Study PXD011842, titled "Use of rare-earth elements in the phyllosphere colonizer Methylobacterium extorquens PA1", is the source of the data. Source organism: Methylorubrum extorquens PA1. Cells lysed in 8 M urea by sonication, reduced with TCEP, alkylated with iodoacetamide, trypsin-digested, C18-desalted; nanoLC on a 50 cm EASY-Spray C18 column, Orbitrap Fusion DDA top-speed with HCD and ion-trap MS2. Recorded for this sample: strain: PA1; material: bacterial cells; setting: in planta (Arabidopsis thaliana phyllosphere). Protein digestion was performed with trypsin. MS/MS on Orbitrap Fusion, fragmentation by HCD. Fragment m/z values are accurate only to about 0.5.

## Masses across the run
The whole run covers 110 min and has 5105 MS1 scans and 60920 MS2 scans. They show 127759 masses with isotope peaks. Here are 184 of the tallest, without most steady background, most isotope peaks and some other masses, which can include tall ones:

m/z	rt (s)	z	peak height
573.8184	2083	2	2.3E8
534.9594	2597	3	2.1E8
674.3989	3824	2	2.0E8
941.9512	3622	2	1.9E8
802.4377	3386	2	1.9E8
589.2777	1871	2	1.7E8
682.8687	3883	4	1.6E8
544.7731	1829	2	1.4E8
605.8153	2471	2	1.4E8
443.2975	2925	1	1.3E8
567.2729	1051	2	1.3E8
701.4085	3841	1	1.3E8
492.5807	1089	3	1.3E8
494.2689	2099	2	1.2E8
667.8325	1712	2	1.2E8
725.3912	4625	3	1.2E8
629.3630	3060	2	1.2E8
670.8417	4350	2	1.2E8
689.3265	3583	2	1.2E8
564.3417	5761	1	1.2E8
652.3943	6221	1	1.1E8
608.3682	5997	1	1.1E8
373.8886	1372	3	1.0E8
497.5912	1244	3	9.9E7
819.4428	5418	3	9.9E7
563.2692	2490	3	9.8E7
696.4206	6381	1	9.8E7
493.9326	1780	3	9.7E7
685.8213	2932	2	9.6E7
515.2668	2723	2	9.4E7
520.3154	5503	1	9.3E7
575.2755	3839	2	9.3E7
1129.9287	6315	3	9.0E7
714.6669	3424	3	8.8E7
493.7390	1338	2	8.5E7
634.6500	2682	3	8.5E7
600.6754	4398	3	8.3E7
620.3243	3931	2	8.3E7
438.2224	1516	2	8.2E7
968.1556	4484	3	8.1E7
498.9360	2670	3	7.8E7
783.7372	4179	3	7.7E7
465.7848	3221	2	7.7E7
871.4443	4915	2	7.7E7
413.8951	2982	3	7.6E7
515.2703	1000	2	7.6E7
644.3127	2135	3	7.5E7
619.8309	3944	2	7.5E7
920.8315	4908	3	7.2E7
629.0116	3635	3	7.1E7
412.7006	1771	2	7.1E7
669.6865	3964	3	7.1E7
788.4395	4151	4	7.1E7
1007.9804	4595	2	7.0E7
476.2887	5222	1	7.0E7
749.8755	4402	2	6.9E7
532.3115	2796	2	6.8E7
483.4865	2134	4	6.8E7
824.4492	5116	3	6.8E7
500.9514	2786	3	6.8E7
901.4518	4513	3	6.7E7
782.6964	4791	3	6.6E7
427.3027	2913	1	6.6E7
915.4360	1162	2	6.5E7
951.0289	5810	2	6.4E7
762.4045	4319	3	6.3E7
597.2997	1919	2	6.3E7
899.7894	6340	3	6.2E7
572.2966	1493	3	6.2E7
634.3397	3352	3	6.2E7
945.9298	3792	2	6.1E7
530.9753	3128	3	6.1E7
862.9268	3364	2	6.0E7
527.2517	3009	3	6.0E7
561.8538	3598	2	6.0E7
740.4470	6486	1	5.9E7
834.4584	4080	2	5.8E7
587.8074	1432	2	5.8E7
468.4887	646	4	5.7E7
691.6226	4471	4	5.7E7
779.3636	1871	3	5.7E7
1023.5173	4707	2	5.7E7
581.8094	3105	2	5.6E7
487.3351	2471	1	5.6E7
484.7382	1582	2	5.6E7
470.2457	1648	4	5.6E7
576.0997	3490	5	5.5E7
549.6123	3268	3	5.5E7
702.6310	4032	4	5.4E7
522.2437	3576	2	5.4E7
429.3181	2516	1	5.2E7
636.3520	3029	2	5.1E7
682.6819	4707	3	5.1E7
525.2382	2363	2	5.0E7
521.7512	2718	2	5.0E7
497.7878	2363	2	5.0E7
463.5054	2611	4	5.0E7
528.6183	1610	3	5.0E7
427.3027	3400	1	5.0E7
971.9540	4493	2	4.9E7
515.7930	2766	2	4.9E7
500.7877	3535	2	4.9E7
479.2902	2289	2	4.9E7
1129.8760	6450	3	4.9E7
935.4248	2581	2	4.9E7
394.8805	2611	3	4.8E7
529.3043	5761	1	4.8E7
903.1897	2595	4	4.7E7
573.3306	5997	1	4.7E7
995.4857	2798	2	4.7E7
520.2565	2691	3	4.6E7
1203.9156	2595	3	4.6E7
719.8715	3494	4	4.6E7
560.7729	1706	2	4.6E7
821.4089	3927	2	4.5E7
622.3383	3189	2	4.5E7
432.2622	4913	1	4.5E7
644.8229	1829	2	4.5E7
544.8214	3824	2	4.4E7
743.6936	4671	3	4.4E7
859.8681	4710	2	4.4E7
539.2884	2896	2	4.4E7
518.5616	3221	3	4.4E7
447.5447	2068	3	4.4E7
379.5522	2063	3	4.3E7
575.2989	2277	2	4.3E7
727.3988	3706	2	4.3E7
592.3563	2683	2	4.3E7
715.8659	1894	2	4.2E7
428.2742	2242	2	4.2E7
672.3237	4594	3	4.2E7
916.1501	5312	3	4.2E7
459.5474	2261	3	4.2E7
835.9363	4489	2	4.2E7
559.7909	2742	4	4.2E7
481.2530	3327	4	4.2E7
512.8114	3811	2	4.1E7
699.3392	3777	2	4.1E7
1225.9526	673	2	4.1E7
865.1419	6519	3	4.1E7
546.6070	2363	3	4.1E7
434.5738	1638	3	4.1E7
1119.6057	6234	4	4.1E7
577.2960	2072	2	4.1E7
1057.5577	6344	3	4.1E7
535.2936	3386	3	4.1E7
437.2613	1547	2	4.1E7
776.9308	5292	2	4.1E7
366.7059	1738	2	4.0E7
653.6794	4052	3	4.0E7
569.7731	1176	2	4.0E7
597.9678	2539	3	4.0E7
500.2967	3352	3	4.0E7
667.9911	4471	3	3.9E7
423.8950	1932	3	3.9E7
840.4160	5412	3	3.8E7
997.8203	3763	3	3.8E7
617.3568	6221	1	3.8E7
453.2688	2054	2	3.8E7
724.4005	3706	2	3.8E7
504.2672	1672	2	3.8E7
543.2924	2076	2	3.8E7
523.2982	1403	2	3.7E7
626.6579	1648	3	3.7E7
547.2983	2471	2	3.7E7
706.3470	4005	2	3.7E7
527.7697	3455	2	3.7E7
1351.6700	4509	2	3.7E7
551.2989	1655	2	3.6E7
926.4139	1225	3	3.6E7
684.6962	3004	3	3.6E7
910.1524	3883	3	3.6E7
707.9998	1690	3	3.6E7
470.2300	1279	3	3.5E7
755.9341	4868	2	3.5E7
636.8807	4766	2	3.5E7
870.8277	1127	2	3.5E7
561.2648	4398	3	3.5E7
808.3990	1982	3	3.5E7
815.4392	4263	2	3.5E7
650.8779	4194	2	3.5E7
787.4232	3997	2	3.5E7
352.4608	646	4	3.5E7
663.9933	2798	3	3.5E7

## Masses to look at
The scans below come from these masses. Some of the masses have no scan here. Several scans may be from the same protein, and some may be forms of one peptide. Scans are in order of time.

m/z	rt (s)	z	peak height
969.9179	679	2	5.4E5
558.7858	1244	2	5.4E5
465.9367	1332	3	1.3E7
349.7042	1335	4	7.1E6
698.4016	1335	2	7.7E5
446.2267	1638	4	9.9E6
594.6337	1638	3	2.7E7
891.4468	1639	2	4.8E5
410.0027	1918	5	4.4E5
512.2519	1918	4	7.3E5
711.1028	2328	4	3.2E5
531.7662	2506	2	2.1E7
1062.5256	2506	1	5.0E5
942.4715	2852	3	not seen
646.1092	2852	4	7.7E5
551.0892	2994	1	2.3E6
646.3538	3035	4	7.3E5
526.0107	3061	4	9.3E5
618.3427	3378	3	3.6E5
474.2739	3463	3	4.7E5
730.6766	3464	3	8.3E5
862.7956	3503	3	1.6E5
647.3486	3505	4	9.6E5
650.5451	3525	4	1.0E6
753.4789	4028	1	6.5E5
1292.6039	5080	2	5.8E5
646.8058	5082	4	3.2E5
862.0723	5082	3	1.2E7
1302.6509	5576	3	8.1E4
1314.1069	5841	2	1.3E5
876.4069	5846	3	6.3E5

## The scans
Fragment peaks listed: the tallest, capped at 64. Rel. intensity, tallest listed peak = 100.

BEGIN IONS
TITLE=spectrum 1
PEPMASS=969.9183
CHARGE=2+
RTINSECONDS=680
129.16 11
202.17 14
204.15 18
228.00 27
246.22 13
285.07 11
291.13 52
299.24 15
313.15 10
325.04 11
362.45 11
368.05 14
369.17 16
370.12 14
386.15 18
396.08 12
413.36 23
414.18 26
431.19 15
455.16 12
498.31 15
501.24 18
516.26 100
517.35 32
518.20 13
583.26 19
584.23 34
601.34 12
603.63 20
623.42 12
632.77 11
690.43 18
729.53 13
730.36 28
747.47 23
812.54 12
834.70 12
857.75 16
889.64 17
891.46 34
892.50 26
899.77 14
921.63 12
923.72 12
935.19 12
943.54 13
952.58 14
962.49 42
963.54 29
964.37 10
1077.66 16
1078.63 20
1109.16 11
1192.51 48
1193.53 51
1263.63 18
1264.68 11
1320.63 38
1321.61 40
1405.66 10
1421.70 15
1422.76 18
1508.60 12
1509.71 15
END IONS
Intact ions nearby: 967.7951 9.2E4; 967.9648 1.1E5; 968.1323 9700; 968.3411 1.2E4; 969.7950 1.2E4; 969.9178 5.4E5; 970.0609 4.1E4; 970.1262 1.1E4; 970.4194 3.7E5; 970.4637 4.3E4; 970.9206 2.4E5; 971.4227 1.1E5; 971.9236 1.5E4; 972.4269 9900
Fragment ions: no assignments
Possible identities: unidentified

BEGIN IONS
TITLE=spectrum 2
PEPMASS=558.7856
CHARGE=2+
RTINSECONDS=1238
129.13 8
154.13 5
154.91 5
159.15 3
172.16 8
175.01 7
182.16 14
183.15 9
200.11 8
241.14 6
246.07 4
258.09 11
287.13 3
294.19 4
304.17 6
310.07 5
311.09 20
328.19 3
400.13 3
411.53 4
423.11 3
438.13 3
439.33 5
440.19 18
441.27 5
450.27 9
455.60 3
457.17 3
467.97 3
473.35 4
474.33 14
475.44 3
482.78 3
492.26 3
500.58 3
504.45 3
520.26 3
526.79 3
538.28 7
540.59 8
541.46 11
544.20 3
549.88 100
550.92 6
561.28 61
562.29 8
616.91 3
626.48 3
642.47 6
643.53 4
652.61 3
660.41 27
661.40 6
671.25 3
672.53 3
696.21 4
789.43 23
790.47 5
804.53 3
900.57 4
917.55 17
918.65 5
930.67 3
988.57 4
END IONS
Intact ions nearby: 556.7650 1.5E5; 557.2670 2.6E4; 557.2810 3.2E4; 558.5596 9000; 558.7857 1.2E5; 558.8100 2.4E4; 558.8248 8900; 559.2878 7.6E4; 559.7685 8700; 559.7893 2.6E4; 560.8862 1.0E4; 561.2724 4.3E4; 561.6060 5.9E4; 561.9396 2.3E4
Fragment ions: {"a2": 172.16, "b2-H2O": 182.16, "b2": 200.11, "y2-NH3": 287.13, "y2": 304.17, "b3-H2O": 310.07, "b3-NH3": 311.09, "b3": 328.19, "b4-NH3": 440.19, "b4-NH3 M+1": 441.27, "y8-H2O++": 450.27, "y4": 474.33, "y4 M+1": 475.44, "b5-H2O": 538.28, "parent-H2O++": 549.88, "y5": 561.28, "y5 M+1": 562.29, "y6": 660.41, "y6 M+1": 661.40, "y7": 789.43, "y7 M+1": 790.47, "y8": 917.55, "y8 M+1": 918.65, "y9": 988.57}
Possible identities:
  QAQEVSGIER	confident
Source protein: Beta-lactamase domain protein (Mchl_4302, B7L2N4, Methylorubrum extorquens)

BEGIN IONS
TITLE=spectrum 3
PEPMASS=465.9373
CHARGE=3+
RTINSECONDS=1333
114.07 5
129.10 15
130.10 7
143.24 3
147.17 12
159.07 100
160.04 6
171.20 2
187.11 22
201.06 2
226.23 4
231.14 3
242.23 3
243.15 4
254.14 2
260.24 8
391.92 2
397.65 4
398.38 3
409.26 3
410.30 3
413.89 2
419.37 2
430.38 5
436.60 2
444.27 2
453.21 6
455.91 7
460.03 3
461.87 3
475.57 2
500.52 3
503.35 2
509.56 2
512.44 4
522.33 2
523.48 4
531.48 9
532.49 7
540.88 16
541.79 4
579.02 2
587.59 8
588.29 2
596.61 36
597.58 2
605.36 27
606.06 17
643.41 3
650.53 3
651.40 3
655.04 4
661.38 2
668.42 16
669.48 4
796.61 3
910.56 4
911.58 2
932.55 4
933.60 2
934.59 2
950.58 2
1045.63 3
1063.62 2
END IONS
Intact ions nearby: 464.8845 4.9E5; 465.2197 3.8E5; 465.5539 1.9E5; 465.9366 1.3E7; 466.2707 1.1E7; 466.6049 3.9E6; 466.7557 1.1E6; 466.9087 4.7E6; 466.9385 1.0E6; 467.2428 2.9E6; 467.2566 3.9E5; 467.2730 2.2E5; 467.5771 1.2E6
Fragment ions: {"y1-H2O": 129.10, "y1": 147.17, "a2": 159.07, "b2": 187.11, "y2-H2O": 242.23, "y2": 260.24, "y4": 430.38, "y8++": 455.91, "y5": 531.48, "y10++": 540.88, "y11-H2O++": 596.61, "y11++": 605.36, "y6-NH3": 651.40, "y12++": 655.04, "y6": 668.42, "y6 M+1": 669.48, "y7": 796.61, "y8": 910.56, "y8 M+1": 911.58}
Possible identities:
  SVEGINKHTGILK	confident
Source protein: Ferritin-like domain-containing protein (KEC54_06445, A0A1P8QJF5, Methylorubrum extorquens)

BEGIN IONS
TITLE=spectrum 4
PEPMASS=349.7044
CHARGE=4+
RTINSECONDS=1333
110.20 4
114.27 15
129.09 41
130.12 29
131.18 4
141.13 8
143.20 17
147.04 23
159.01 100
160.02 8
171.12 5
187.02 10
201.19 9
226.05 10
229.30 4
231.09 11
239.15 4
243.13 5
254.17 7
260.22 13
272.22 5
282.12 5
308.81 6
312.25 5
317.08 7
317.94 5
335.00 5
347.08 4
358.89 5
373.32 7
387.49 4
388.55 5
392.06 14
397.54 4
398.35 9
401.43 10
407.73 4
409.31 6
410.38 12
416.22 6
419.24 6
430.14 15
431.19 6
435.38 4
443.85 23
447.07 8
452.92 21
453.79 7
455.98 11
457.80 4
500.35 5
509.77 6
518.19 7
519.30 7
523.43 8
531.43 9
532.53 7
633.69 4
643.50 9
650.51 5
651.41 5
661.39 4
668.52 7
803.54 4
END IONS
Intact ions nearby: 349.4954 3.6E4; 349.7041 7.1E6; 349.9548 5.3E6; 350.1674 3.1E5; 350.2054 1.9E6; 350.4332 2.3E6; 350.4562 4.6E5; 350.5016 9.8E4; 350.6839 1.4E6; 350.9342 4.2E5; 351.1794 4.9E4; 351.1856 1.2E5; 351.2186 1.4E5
The same neutral mass as scan 3, at another charge and at about the same time. Shared peaks include scan 3's b2, y1, y2, y4, y5 and y8++.
Fragment ions: {"y1-H2O": 129.09, "y1": 147.04, "a2": 159.01, "b2": 187.02, "y2": 260.22, "y3": 373.32, "y4": 430.14, "y4 M+1": 431.19, "y8++": 455.98, "y5": 531.43}
Possible identities:
  SVEGINKHTGILK	confident
Source protein: Ferritin-like domain-containing protein (KEC54_06445, A0A1P8QJF5, Methylorubrum extorquens)

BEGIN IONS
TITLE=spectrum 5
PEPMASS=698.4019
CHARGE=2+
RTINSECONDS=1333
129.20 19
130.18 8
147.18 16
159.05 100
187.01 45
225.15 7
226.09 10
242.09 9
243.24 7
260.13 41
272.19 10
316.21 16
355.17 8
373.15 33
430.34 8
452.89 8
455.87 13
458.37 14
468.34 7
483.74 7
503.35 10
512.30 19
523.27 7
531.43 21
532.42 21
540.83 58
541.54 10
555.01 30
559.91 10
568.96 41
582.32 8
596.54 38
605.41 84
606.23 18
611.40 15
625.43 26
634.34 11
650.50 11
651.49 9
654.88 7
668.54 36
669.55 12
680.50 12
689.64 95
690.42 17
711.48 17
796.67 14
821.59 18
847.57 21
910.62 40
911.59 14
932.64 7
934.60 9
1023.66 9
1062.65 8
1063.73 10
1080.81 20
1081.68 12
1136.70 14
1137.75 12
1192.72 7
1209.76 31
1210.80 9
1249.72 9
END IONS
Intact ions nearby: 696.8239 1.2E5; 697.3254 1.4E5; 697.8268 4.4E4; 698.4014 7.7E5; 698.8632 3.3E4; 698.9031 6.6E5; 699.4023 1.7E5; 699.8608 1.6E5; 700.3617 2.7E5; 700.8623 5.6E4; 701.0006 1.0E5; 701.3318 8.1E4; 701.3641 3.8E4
The same neutral mass as scan 4, in a different charge state and at about the same time. The peaks in common include that scan's b2, y1, y2, y4, y5 and y8++.
Fragment ions: {"y1-H2O": 129.20, "y1": 147.18, "a2": 159.05, "b2": 187.01, "y2": 260.13, "b3": 316.21, "b4-H2O": 355.17, "b4 or y3": 373.15, "y4": 430.34, "y8++": 455.87, "a5": 458.37, "b5-H2O": 468.34, "b9++": 483.74, "y9++ or b10++": 512.30, "y5": 531.43, "y10++": 540.83, "b11++": 568.96, "b6-H2O": 582.32, "y11++": 605.41, "b12++": 625.43, "y6-H2O": 650.50, "y12++": 654.88, "y6": 668.54, "y6 M+1": 669.55, "parent-H2O++": 689.64, "b7-NH3": 711.48, "y7": 796.67, "b8-H2O": 847.57, "y8": 910.62, "y8 M+1": 911.59, "y9 or b10": 1023.66, "y10-H2O": 1062.65, "y10-NH3": 1063.73, "y10": 1080.81, "y10 M+1": 1081.68, "b11": 1136.70, "b11 M+1": 1137.75, "y11-NH3": 1192.72, "y11": 1209.76, "y11 M+1": 1210.80, "b12": 1249.72}
Possible identities:
  SVEGINKHTGILK	confident
Source protein: Ferritin-like domain-containing protein (KEC54_06445, A0A1P8QJF5, Methylorubrum extorquens)

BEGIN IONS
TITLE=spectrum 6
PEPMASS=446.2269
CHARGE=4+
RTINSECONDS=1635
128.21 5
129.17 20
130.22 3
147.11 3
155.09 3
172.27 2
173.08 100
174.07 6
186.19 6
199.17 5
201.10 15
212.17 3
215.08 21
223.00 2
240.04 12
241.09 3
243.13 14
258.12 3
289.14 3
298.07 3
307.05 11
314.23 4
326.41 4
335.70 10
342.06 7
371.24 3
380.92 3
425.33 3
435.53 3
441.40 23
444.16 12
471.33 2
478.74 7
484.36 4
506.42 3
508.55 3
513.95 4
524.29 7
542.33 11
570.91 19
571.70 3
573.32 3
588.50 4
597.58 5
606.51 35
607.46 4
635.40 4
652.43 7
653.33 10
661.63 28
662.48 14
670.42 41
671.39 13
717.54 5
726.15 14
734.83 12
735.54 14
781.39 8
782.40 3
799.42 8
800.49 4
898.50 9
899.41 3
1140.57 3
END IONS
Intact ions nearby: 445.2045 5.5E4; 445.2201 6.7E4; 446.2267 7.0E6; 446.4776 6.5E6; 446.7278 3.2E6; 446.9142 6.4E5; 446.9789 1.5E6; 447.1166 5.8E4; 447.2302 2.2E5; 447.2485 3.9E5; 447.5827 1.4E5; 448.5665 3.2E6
Fragment ions: {"y1-H2O": 129.17, "y1": 147.11, "a2": 173.08, "b2": 201.10, "y2-H2O": 289.14, "y2": 307.05, "b3": 314.23, "y5++": 335.70, "y3": 444.16, "y8++": 513.95, "y9++": 542.33, "y10++": 570.91, "y4": 573.32, "y11++": 606.51, "y5-NH3": 653.33, "y5 or y12++": 670.42, "y13++": 734.83, "y6-H2O": 781.39, "y6-H2O M+1": 782.40, "y6": 799.42, "y6 M+1": 800.49, "y7": 898.50, "y7 M+1": 899.41, "y10": 1140.57}
Possible identities:
  SLIEQAGGKVEPEHC[Carbamidomethyl]K	confident
Source protein: Ferritin-like domain-containing protein (KEC54_06445, A0A1P8QJF5, Methylorubrum extorquens)

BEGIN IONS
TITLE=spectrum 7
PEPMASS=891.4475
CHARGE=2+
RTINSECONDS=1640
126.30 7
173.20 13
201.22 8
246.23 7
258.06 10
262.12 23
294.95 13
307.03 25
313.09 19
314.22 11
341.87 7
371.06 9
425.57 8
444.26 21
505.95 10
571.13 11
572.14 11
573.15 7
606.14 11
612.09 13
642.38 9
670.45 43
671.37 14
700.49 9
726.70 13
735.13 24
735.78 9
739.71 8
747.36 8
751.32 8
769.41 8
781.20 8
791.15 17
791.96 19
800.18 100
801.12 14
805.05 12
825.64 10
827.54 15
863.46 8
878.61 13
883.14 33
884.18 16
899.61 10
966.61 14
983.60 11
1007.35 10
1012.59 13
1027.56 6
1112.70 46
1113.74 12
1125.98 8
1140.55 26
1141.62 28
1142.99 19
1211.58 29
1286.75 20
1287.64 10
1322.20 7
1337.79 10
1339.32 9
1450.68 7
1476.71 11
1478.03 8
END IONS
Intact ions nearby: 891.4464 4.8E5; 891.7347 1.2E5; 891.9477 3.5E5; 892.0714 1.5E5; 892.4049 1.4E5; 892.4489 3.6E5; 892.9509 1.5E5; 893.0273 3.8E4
The same neutral mass as scan 6, in a different charge state and at about the same time. The peaks in common include that scan's b2, y2, y3, y10 and y13++.
Fragment ions: {"a2": 173.20, "b2": 201.22, "y2": 307.03, "y3": 444.26, "b5 or y10++": 571.13, "b6": 642.38, "y5 or y12++": 670.45, "y13++": 735.13, "b10-NH3": 966.61, "b10": 983.60, "b11": 1112.70, "b11 M+1": 1113.74, "y10": 1140.55, "y11": 1211.58, "y13-H2O": 1450.68}
Possible identities:
  SLIEQAGGKVEPEHC[Carbamidomethyl]K	confident
Source protein: Ferritin-like domain-containing protein (KEC54_06445, A0A1P8QJF5, Methylorubrum extorquens)

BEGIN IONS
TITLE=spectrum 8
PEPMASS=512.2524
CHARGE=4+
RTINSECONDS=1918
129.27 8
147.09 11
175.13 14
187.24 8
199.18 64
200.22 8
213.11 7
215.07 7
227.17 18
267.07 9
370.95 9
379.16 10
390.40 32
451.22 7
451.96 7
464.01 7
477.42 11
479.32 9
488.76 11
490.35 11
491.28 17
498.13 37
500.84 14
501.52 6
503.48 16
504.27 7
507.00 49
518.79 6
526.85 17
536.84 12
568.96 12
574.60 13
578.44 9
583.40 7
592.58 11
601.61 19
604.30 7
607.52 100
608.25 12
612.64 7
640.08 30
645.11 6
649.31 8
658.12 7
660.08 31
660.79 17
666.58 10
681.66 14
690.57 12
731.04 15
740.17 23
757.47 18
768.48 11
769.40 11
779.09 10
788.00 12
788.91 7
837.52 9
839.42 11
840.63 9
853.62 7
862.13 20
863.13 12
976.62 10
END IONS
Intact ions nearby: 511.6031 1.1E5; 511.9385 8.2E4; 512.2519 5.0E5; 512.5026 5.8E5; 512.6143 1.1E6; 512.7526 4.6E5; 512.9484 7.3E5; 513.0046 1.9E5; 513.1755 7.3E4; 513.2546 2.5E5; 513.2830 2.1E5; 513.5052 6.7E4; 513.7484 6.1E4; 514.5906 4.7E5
Fragment ions: {"y1": 147.09, "a2": 199.18, "b2": 227.17, "y8++": 488.76, "y4-NH3": 490.35, "y4": 507.00, "b9-H2O++": 526.85, "y13+++": 536.84, "b10++": 604.30, "y15+++": 607.52, "b11++": 640.08, "y16+++": 645.11, "y5-H2O": 649.31, "b12++": 690.57, "y12++": 740.17, "y6": 768.48, "y7": 839.42, "y14++": 862.13, "y8": 976.62}
Possible identities:
  IIPDEHVHEHATC[Carbamidomethyl]FNVK	confident
Source protein: Beta-lactamase domain protein (Mchl_4302, B7L2N4, Methylorubrum extorquens)

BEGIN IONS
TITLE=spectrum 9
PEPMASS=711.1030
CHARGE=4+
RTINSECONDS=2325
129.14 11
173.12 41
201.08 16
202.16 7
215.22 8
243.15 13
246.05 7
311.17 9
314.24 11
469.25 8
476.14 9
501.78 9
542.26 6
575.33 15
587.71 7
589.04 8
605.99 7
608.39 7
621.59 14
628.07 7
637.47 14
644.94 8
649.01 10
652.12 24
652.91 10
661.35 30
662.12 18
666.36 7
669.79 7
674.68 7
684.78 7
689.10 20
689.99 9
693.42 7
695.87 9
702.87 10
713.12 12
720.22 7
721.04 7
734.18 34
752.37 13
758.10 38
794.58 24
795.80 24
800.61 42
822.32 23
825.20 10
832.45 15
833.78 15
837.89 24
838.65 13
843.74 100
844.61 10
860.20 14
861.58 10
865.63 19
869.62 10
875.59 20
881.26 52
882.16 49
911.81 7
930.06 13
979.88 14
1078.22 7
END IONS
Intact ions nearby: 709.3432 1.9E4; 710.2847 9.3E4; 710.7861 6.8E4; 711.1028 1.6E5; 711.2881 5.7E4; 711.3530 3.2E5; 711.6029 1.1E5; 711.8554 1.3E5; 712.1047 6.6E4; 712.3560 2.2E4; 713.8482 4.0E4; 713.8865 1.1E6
Compared with scan 6, the neutral mass is about 1059.50 Da heavier. Shared peaks include that scan's b2 and b3. Shifted by that mass, divided by the ion's charge: scan 6's y5++ to 865.63 (y15++ here).
Fragment ions: {"a2": 173.12, "b2": 201.08, "y2": 246.05, "b3": 314.24, "y4": 476.14, "y5": 575.33, "b13++": 669.79, "y20+++": 734.18, "y13++": 752.37, "y21+++": 758.10, "y22+++": 800.61, "y23+++": 843.74, "y15++": 865.63, "y24+++": 881.26, "y16++": 930.06, "y17++": 979.88}
Possible identities:
  SLIEQAGGKVEPEHC[Carbamidomethyl]KGM[Oxidation]EGLVTEAR	confident
Source protein: Ferritin-like domain-containing protein (KEC54_06445, A0A1P8QJF5, Methylorubrum extorquens)

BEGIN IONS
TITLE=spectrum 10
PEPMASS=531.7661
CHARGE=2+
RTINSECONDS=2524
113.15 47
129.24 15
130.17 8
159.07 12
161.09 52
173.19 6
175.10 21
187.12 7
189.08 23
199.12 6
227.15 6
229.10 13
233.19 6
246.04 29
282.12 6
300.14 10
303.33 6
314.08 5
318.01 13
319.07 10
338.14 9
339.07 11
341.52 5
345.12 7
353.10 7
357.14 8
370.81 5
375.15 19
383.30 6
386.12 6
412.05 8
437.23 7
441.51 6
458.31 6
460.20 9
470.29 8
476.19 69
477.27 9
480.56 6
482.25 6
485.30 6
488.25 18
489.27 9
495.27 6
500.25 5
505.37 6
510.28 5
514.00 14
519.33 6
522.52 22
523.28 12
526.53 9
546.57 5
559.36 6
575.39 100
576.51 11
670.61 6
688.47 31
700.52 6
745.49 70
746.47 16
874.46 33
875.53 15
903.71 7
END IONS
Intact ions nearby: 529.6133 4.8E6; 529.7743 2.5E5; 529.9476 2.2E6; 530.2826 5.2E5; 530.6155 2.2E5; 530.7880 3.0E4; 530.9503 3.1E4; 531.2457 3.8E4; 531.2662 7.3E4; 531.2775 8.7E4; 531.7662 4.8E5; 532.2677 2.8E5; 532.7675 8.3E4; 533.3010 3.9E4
Compared with scan 9, this peptide measures about 1778.87 Da lighter. The peaks in common include scan 9's y2, y4 and y5.
Fragment ions: {"a2": 161.09, "y1": 175.10, "b2": 189.08, "y2-NH3": 229.10, "y2": 246.04, "b3-H2O": 300.14, "b3": 318.01, "b4-H2O": 357.14, "b4 or y3": 375.15, "y4-H2O": 458.31, "a5": 460.20, "b5-H2O": 470.29, "y4": 476.19, "y4 M+1": 477.27, "b5": 488.25, "a6": 559.36, "y5": 575.39, "y5 M+1": 576.51, "y6": 688.47, "y7": 745.49, "y7 M+1": 746.47, "y8": 874.46, "y8 M+1": 875.53}
Possible identities:
  GMEGLVTEAR	confident
Source protein: Ferritin-like domain-containing protein (KEC54_06445, A0A1P8QJF5, Methylorubrum extorquens)

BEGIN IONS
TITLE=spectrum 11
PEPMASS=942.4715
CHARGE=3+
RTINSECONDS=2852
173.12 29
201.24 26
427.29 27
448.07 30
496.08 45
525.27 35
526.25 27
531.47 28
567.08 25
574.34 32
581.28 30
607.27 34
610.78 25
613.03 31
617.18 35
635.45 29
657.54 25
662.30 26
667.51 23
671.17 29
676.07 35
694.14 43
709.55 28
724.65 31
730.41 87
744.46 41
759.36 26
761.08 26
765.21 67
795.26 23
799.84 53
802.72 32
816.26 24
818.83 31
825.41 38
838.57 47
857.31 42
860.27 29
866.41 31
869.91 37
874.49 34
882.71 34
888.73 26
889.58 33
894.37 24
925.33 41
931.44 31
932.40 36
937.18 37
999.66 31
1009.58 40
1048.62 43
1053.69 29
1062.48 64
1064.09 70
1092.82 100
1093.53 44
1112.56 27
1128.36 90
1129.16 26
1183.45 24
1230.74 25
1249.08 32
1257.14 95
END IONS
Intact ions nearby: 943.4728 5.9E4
Compared with scan 9, the neutral mass is about 15.99 Da lighter. Shared peaks include that scan's b2. Moved by the same mass, divided by the ion's charge: that scan's y13++ to 744.46, y15++ to 857.31, y22+++ to 795.26.
Fragment ions: {"a2": 173.12, "b2": 201.24, "y12++": 676.07, "y13++": 744.46, "y22+++": 795.26, "b15++": 818.83, "y15++": 857.31, "y8": 874.49, "b16++": 882.71, "y10": 1062.48, "y19++": 1064.09, "y20++": 1092.82, "b11": 1112.56, "y21++": 1128.36}
Possible identities:
  SLIEQAGGKVEPEHC[Carbamidomethyl]KGMEGLVTEAR	probable
Source protein: Ferritin-like domain-containing protein (KEC54_06445, A0A1P8QJF5, Methylorubrum extorquens)

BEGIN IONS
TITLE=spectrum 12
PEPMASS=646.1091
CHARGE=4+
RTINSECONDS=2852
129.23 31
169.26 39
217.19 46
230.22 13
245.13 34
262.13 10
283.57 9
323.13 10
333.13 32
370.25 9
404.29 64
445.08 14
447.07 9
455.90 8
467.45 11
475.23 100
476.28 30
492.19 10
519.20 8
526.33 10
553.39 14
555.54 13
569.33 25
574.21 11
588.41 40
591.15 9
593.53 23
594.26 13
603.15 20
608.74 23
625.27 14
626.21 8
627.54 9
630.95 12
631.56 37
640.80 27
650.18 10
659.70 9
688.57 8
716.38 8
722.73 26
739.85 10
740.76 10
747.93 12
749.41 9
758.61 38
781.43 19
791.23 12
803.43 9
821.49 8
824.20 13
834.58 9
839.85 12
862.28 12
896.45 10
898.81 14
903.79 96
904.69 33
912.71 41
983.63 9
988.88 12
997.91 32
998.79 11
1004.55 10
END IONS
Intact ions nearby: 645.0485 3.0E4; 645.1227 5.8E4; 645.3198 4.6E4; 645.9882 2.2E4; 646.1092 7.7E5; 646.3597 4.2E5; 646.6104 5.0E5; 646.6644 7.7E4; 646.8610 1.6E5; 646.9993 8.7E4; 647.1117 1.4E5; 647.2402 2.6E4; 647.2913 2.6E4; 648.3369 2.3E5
Fragment ions: {"a2": 217.19, "b2": 245.13, "y2": 262.13, "y3": 333.13, "y4": 404.29, "y5": 475.23, "y5 M+1": 476.28, "y6": 588.41, "b11++": 591.15, "b15++": 747.93, "y8": 758.61, "b26+++": 803.43, "b18++": 862.28, "b19++": 912.71, "b21++": 997.91}
Possible identities:
  LMVTKPIDGKPATAANGGTIGIAAASR	confident
Source protein: Glyoxalase (BK022_02950, A0A1S1P4H5, Methylorubrum extorquens)

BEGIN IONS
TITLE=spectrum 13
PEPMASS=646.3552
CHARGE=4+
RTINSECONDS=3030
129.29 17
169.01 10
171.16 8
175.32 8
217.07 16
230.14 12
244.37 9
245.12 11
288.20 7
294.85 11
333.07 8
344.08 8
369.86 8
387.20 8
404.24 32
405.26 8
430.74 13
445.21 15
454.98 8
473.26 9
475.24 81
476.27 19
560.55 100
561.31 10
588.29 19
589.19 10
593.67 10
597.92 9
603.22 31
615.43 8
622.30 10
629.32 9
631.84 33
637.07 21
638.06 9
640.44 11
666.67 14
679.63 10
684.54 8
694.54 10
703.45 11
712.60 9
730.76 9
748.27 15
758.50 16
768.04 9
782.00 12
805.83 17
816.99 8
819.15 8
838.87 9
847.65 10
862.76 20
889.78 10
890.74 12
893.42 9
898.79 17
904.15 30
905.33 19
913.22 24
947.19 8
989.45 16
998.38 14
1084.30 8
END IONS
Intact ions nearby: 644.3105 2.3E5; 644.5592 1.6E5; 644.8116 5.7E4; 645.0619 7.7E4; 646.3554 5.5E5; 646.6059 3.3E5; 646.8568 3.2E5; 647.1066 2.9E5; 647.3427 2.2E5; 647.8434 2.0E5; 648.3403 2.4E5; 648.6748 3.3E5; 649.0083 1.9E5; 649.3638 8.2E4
Relative to scan 12, this peptide measures about 0.98 Da heavier. Recurring here: that scan's b2, b18++, y3, y4, y5, y6 and y8.
Fragment ions: {"a2": 217.07, "b2": 245.12, "y6++": 294.85, "y3": 333.07, "b3": 344.08, "y4-NH3": 387.20, "y4": 404.24, "y4 M+1": 405.26, "b4": 445.21, "y5": 475.24, "y5 M+1": 476.27, "y6": 588.29, "y6 M+1": 589.19, "y15++": 666.67, "b14-H2O++ or b22+++": 703.45, "b14++": 712.60, "y8": 758.50, "b18++": 862.76, "b19-H2O++": 904.15, "b19++": 913.22}
Possible identities:
  LMVTKPIDGKPATAAN[Deamidated]GGTIGIAAASR	likely
Source protein: Glyoxalase (BK022_02950, A0A1S1P4H5, Methylorubrum extorquens), if the peptide is right

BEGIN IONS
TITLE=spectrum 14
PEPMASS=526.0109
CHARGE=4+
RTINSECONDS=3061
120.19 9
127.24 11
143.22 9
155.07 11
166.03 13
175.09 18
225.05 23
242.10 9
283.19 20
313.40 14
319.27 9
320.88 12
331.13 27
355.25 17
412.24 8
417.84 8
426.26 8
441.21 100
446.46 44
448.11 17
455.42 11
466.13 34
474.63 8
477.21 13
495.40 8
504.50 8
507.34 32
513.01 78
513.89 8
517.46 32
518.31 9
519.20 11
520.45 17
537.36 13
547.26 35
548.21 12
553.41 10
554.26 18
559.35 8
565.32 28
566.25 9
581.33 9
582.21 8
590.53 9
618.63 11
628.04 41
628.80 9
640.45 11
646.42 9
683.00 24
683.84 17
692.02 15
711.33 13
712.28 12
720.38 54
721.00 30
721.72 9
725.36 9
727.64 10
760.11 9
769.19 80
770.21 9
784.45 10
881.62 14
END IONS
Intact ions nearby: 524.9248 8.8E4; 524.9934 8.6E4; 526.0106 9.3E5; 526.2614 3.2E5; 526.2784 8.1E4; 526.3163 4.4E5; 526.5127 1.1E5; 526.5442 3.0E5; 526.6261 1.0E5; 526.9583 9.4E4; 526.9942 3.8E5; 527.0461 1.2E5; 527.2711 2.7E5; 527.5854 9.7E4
Fragment ions: {"imm(F)": 120.19, "y1": 175.09, "b2": 225.05, "b6++": 283.19, "y2": 331.13, "y3 or y7++": 446.46, "b5-H2O": 448.11, "b5": 466.13, "y13+++": 513.01, "b6-H2O": 547.26, "y9++": 554.26, "y4": 559.35, "b6": 565.32, "b6 M+1": 566.25, "y10++": 628.04, "y11++": 692.02, "y12++": 720.38, "y13++": 769.19}
Possible identities:
  HSPSGVPGQFTDFGQLDRR	confident
Source protein: Beta-lactamase domain protein (Mchl_4302, B7L2N4, Methylorubrum extorquens)

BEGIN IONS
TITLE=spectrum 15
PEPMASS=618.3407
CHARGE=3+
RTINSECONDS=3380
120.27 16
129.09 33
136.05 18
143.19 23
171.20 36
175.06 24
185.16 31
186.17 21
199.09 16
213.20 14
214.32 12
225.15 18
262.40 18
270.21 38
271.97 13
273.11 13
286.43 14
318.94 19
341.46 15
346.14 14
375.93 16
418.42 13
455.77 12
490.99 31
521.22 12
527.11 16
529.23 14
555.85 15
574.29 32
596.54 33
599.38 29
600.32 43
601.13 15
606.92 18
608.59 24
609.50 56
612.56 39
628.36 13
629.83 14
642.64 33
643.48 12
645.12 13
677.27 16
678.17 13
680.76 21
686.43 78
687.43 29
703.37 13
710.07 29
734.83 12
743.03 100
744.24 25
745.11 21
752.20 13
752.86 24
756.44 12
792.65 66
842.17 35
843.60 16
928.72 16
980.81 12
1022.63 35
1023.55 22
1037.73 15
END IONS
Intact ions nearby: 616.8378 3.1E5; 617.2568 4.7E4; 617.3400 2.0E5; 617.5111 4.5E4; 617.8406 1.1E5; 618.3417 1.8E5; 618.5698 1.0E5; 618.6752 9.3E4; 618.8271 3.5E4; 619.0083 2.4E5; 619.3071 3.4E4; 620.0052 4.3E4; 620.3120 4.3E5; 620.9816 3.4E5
Fragment ions: {"a2": 143.19, "b2": 171.20, "y1": 175.06, "b4++": 185.16, "b3": 270.21, "y9++": 490.99, "y5": 574.29, "y11++ or y17+++": 599.38, "parent-H2O+++": 612.56, "a7": 628.36, "y12++": 642.64, "y13++": 686.43, "y6": 687.43, "y14++": 743.03, "y15++": 792.65, "y16++": 842.17, "y8": 843.60, "y10": 1037.73}
Possible identities:
  GLVVISSC[Carbamidomethyl]GHVGIVNSVR	confident
Source protein: Beta-lactamase domain protein (Mchl_4302, B7L2N4, Methylorubrum extorquens)

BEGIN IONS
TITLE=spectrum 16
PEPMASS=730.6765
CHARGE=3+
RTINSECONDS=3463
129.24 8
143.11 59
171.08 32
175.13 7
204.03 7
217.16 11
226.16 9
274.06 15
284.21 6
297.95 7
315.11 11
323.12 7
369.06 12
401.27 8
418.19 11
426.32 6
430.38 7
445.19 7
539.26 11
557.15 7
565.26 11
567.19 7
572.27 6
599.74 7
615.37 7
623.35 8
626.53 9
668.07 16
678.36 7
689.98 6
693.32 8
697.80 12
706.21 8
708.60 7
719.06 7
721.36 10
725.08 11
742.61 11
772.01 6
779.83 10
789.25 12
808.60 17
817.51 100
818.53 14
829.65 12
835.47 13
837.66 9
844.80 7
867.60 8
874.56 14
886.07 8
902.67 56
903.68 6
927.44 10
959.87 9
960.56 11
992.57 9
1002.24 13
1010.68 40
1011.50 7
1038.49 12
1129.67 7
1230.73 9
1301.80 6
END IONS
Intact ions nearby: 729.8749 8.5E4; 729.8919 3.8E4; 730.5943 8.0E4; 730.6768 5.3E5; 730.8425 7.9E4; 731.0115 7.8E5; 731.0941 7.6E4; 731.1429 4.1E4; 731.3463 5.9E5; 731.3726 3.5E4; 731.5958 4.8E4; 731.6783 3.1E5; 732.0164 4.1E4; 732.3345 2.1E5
Fragment ions: {"y1-H2O": 129.24, "a2": 143.11, "b2": 171.08, "b5-H2O": 426.32, "y10++": 565.26, "y7": 742.61, "y14++": 789.25, "y15++": 817.51, "y8": 829.65, "y17++": 902.67, "b10": 960.56, "y9": 992.57, "y19++": 1010.68, "y10": 1129.67, "y11": 1230.73, "y12": 1301.80}
Possible identities:
  GITDGLGC[Carbamidomethyl]DATHYSPAELQGK	confident
Source protein: Beta-lactamase domain protein (Mchl_4302, B7L2N4, Methylorubrum extorquens)

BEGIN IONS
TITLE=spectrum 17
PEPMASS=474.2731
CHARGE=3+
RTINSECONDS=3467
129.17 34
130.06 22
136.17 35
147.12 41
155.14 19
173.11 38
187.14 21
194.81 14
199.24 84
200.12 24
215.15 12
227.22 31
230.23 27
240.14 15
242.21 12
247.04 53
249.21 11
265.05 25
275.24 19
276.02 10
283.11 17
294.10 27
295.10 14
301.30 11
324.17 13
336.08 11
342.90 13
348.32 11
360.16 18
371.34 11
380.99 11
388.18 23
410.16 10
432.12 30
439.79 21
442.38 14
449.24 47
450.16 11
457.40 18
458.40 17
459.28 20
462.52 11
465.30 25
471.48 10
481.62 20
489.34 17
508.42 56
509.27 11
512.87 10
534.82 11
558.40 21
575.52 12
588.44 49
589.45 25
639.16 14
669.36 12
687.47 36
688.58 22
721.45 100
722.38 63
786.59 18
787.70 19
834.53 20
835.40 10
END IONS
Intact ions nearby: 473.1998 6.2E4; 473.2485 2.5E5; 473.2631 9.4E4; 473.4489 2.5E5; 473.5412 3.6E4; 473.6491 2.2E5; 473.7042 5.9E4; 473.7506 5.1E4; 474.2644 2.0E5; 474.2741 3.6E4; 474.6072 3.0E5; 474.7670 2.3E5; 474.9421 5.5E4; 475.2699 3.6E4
Fragment ions: {"y1-H2O": 129.17, "imm(Y)": 136.17, "y1": 147.12, "a2": 265.05, "y2": 275.24, "y3 or b3-H2O": 388.18, "b4-H2O": 489.34, "y9++": 508.42, "y5": 588.44, "y5 M+1": 589.45, "y6": 687.47, "y7": 786.59}
Possible identities:
  EYLTQVVAEIKK	confident
Source protein: Beta-lactamase domain protein (Mchl_4302, B7L2N4, Methylorubrum extorquens)

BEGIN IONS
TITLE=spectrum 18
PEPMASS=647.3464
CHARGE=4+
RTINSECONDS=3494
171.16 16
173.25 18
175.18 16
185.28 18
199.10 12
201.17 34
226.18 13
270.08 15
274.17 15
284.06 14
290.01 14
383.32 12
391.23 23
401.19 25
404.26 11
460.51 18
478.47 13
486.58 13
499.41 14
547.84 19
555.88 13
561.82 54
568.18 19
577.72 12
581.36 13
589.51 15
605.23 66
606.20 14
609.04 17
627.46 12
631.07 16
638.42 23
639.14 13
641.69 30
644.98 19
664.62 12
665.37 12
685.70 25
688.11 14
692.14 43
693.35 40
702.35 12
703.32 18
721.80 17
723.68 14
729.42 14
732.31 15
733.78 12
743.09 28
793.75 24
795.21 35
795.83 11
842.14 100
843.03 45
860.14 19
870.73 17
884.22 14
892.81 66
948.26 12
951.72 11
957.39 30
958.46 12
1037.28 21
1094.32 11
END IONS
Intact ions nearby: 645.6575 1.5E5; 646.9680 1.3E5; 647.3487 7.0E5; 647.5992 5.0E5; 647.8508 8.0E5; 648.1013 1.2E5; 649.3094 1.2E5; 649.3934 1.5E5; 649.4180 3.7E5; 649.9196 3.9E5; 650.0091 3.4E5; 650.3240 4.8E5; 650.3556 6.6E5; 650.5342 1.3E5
Fragment ions: {"y1": 175.18, "b2": 201.17, "a3": 274.17, "b3-H2O": 284.06, "b4-H2O": 383.32, "b4": 401.19, "y16+++": 561.82, "y19+++": 692.14, "y6": 702.35, "y14++": 743.09, "y15++": 793.75, "y16++": 842.14, "y17++ or b17++": 892.81, "y18++": 957.39, "y19++": 1037.28}
Possible identities:
  ISTVLC[Carbamidomethyl]ETPTVVAGHAFTTGQIKR	probable
Source protein: Beta-lactamase domain protein (Mchl_4302, B7L2N4, Methylorubrum extorquens)

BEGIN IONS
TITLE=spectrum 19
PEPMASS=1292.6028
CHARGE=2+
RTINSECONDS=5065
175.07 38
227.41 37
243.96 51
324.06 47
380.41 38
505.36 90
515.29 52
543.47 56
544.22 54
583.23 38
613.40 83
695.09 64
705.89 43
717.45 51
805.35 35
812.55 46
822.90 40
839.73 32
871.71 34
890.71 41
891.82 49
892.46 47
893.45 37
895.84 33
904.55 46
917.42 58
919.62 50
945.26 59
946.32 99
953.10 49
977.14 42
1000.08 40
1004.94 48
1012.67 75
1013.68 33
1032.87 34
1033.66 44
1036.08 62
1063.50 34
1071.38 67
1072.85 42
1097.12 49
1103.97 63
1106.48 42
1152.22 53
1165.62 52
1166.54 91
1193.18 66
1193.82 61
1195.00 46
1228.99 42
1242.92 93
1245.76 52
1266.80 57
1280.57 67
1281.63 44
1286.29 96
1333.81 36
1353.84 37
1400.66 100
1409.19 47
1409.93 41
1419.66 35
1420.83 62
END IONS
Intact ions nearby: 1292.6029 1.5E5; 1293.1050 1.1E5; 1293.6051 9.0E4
Fragment ions: {"y1": 175.07, "y4": 505.36, "b5": 543.47, "y7": 805.35, "y8": 892.46, "b9": 1063.50, "y18++": 1071.38, "y10": 1165.62, "y11": 1280.57, "y11 M+1": 1281.63, "b12": 1419.66}
Possible identities:
  SLQDVYLDELKDSWSANDQMAR	probable
Source protein: Ferritin-like domain-containing protein (KEC54_06445, A0A1P8QJF5, Methylorubrum extorquens)

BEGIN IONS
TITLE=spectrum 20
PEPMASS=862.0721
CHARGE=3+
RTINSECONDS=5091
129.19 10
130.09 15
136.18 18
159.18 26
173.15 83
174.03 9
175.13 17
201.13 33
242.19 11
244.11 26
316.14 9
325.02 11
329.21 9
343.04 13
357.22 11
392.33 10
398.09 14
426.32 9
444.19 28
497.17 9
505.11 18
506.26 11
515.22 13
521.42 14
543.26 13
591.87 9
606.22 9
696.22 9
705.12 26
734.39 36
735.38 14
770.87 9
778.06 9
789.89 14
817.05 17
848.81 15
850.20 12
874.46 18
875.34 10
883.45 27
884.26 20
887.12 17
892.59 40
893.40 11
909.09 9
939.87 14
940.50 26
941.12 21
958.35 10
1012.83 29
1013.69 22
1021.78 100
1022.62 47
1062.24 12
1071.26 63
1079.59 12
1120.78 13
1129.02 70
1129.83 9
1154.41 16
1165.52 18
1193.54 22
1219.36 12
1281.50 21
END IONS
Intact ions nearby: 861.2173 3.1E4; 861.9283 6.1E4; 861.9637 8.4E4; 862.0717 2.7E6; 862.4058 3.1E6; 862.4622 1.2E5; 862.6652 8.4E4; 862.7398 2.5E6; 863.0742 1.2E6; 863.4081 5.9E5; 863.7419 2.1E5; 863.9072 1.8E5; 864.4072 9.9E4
Same neutral mass as scan 19, in a different charge state and at about the same time. Recurring here: that scan's b5, y1, y8, y10 and y18++.
Fragment ions: {"imm(Y)": 136.18, "imm(W)": 159.18, "a2": 173.15, "y1": 175.13, "b2": 201.13, "b3": 329.21, "b4": 444.19, "b5": 543.26, "y12++": 705.12, "y6": 734.39, "y6 M+1": 735.38, "y14-H2O++": 817.05, "y15-H2O++ or y8-H2O": 874.46, "y15++": 883.45, "y8": 892.59, "y8 M+1": 893.40, "y16++": 939.87, "y17++": 1021.78, "y18++": 1071.26, "y10": 1165.52}
Possible identities:
  SLQDVYLDELKDSWSANDQMAR	confident
Source protein: Ferritin-like domain-containing protein (KEC54_06445, A0A1P8QJF5, Methylorubrum extorquens)

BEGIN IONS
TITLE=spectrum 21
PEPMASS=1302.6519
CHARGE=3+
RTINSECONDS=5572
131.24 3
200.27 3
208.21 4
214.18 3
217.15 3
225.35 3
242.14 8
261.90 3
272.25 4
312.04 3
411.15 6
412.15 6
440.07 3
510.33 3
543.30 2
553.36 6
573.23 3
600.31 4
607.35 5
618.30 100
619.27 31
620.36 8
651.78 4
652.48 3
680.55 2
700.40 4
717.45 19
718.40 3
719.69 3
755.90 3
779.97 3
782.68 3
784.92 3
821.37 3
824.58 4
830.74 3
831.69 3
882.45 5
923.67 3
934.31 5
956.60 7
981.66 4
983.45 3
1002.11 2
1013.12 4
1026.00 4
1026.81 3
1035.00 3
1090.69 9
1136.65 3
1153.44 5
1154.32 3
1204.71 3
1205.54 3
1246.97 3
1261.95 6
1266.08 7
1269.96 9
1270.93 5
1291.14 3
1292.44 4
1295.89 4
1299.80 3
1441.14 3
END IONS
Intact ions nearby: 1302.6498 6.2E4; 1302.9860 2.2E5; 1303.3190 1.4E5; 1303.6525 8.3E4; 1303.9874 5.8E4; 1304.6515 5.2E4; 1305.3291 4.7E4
Fragment ions: {"a2": 214.18, "b2": 242.14, "b5": 553.36, "y6-H2O": 600.31, "y6": 618.30, "y6 M+1": 619.27, "b6": 652.48, "y7-NH3": 700.40, "y7": 717.45, "y7 M+1": 718.40, "b15++": 824.58, "y12": 1269.96, "y12 M+1": 1270.93}
Possible identities:
  LQPDVVVPMHC[Carbamidomethyl]SGLNFALEAQAQMPENVIVPTTGSR	probable
Source protein: Beta-lactamase domain protein (Mchl_4302, B7L2N4, Methylorubrum extorquens)

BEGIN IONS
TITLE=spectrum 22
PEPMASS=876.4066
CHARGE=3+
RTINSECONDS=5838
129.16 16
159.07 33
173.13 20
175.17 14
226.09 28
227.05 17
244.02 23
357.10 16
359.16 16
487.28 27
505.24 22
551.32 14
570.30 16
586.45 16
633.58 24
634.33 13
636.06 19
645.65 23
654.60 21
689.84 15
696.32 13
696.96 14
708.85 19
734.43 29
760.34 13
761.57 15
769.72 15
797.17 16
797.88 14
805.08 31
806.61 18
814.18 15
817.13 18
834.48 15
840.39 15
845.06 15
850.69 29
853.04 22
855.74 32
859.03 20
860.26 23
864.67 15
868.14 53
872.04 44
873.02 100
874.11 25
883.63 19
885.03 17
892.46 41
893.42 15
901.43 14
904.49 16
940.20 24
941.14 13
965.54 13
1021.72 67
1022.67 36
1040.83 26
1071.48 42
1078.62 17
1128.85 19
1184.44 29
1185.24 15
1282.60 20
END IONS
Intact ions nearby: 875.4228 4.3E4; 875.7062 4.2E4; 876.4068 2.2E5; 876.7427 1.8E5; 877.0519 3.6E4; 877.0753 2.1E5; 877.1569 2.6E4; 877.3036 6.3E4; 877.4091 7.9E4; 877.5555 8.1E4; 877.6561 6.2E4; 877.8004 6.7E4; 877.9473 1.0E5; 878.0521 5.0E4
Relative to scan 20, this peptide measures about 43.00 Da heavier. The peaks in common include scan 20's y1, y6, y8, y15++, y16++, y17++ and y18++. Shifted by that mass: that scan's b2 to 244.02, b4 to 487.28, b5 to 586.45.
Fragment ions: {"imm(W)": 159.07, "y1": 175.17, "b2-H2O": 226.09, "b2": 244.02, "y3-H2O": 359.16, "b4": 487.28, "y4": 505.24, "b5": 586.45, "y6": 734.43, "y13++": 761.57, "y7": 805.08, "a7": 834.48, "b14++": 868.14, "y15++": 883.63, "y8": 892.46, "y8 M+1": 893.42, "y16++": 940.20, "y17++": 1021.72, "y18++": 1071.48, "y9": 1078.62, "y19++": 1128.85}
Possible identities:
  [Carbamyl]-SLQDVYLDELKDSWSANDQMAR	likely
Source protein: Ferritin-like domain-containing protein (KEC54_06445, A0A1P8QJF5, Methylorubrum extorquens), if the peptide is right

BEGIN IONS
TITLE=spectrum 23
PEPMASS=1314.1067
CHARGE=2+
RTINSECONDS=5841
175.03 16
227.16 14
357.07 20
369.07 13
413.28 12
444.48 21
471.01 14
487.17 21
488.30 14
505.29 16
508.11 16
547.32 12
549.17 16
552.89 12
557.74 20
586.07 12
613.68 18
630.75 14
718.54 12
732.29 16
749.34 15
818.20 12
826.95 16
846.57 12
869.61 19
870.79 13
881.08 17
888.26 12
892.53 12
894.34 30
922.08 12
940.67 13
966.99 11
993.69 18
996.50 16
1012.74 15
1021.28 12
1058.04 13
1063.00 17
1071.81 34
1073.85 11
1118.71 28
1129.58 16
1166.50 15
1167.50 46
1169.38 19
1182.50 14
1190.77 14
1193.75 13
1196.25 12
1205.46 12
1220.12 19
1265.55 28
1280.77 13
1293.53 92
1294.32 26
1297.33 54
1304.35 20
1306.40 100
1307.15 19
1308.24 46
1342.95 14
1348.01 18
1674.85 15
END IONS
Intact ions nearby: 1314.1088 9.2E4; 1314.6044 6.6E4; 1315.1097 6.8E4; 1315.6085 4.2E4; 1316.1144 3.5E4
Fragment ions: {"y1": 175.03, "b4": 487.17, "y4": 505.29, "b5": 586.07, "b6-NH3": 732.29, "b6": 749.34, "y8": 892.53, "y11": 1280.77}
Possible identities:
  [Carbamyl]-SLQDVYLDELKDSWSANDQMAR	unlikely
Source protein: Ferritin-like domain-containing protein (KEC54_06445, A0A1P8QJF5, Methylorubrum extorquens), if the peptide is right

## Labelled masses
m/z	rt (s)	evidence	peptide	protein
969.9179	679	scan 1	unlabelled	-
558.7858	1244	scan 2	QAQEVSGIER	Beta-lactamase domain protein (B7L2N4)
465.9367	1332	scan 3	SVEGINKHTGILK	Ferritin-like domain-containing protein (A0A1P8QJF5)
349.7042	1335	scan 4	SVEGINKHTGILK	Ferritin-like domain-containing protein (A0A1P8QJF5)
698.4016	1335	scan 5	SVEGINKHTGILK	Ferritin-like domain-containing protein (A0A1P8QJF5)
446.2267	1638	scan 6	SLIEQAGGKVEPEHC[Carbamidomethyl]K	Ferritin-like domain-containing protein (A0A1P8QJF5)
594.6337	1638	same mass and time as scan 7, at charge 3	SLIEQAGGKVEPEHC[Carbamidomethyl]K	Ferritin-like domain-containing protein (A0A1P8QJF5)
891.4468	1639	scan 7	SLIEQAGGKVEPEHC[Carbamidomethyl]K	Ferritin-like domain-containing protein (A0A1P8QJF5)
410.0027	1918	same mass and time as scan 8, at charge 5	IIPDEHVHEHATC[Carbamidomethyl]FNVK	Beta-lactamase domain protein (B7L2N4)
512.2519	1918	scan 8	IIPDEHVHEHATC[Carbamidomethyl]FNVK	Beta-lactamase domain protein (B7L2N4)
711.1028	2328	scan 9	SLIEQAGGKVEPEHC[Carbamidomethyl]KGM[Oxidation]EGLVTEAR	Ferritin-like domain-containing protein (A0A1P8QJF5)
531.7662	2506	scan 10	GMEGLVTEAR	Ferritin-like domain-containing protein (A0A1P8QJF5)
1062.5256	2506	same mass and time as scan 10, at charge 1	GMEGLVTEAR	Ferritin-like domain-containing protein (A0A1P8QJF5)
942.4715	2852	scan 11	SLIEQAGGKVEPEHC[Carbamidomethyl]KGMEGLVTEAR	Ferritin-like domain-containing protein (A0A1P8QJF5)
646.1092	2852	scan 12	LMVTKPIDGKPATAANGGTIGIAAASR	Glyoxalase (A0A1S1P4H5)
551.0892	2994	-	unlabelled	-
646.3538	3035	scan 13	LMVTKPIDGKPATAAN[Deamidated]GGTIGIAAASR (uncertain)	Glyoxalase (A0A1S1P4H5), if the peptide is right
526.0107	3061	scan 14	HSPSGVPGQFTDFGQLDRR	Beta-lactamase domain protein (B7L2N4)
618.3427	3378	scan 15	GLVVISSC[Carbamidomethyl]GHVGIVNSVR	Beta-lactamase domain protein (B7L2N4)
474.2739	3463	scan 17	EYLTQVVAEIKK	Beta-lactamase domain protein (B7L2N4)
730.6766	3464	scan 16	GITDGLGC[Carbamidomethyl]DATHYSPAELQGK	Beta-lactamase domain protein (B7L2N4)
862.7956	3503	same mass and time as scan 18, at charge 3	ISTVLC[Carbamidomethyl]ETPTVVAGHAFTTGQIKR	Beta-lactamase domain protein (B7L2N4)
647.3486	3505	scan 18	ISTVLC[Carbamidomethyl]ETPTVVAGHAFTTGQIKR	Beta-lactamase domain protein (B7L2N4)
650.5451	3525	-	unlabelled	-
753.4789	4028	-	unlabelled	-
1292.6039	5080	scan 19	SLQDVYLDELKDSWSANDQMAR	Ferritin-like domain-containing protein (A0A1P8QJF5)
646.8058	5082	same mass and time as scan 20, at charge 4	SLQDVYLDELKDSWSANDQMAR	Ferritin-like domain-containing protein (A0A1P8QJF5)
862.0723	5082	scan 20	SLQDVYLDELKDSWSANDQMAR	Ferritin-like domain-containing protein (A0A1P8QJF5)
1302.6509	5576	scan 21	LQPDVVVPMHC[Carbamidomethyl]SGLNFALEAQAQMPENVIVPTTGSR	Beta-lactamase domain protein (B7L2N4)
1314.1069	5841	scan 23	[Carbamyl]-SLQDVYLDELKDSWSANDQMAR (only a guess)	Ferritin-like domain-containing protein (A0A1P8QJF5), if the peptide is right
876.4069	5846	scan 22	[Carbamyl]-SLQDVYLDELKDSWSANDQMAR (uncertain)	Ferritin-like domain-containing protein (A0A1P8QJF5), if the peptide is right

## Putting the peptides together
- Scans 2, 8, 14, 15, 16, 17, 18 and 21: 8 peptides of Beta-lactamase domain protein (Mchl_4302, B7L2N4, Methylorubrum extorquens). These scans cover residues 174-192, 199-222, 237-274, 277-304 and 320-367 of its 372 residues.
- Scans 3, 4, 5, 6, 7, 9, 10, 11, 19 and 20: 5 peptides of Ferritin-like domain-containing protein (KEC54_06445, A0A1P8QJF5, Methylorubrum extorquens). These scans cover residues 6-27 and 48-86 of its 165 residues. Scans 22 and 23 may belong here too.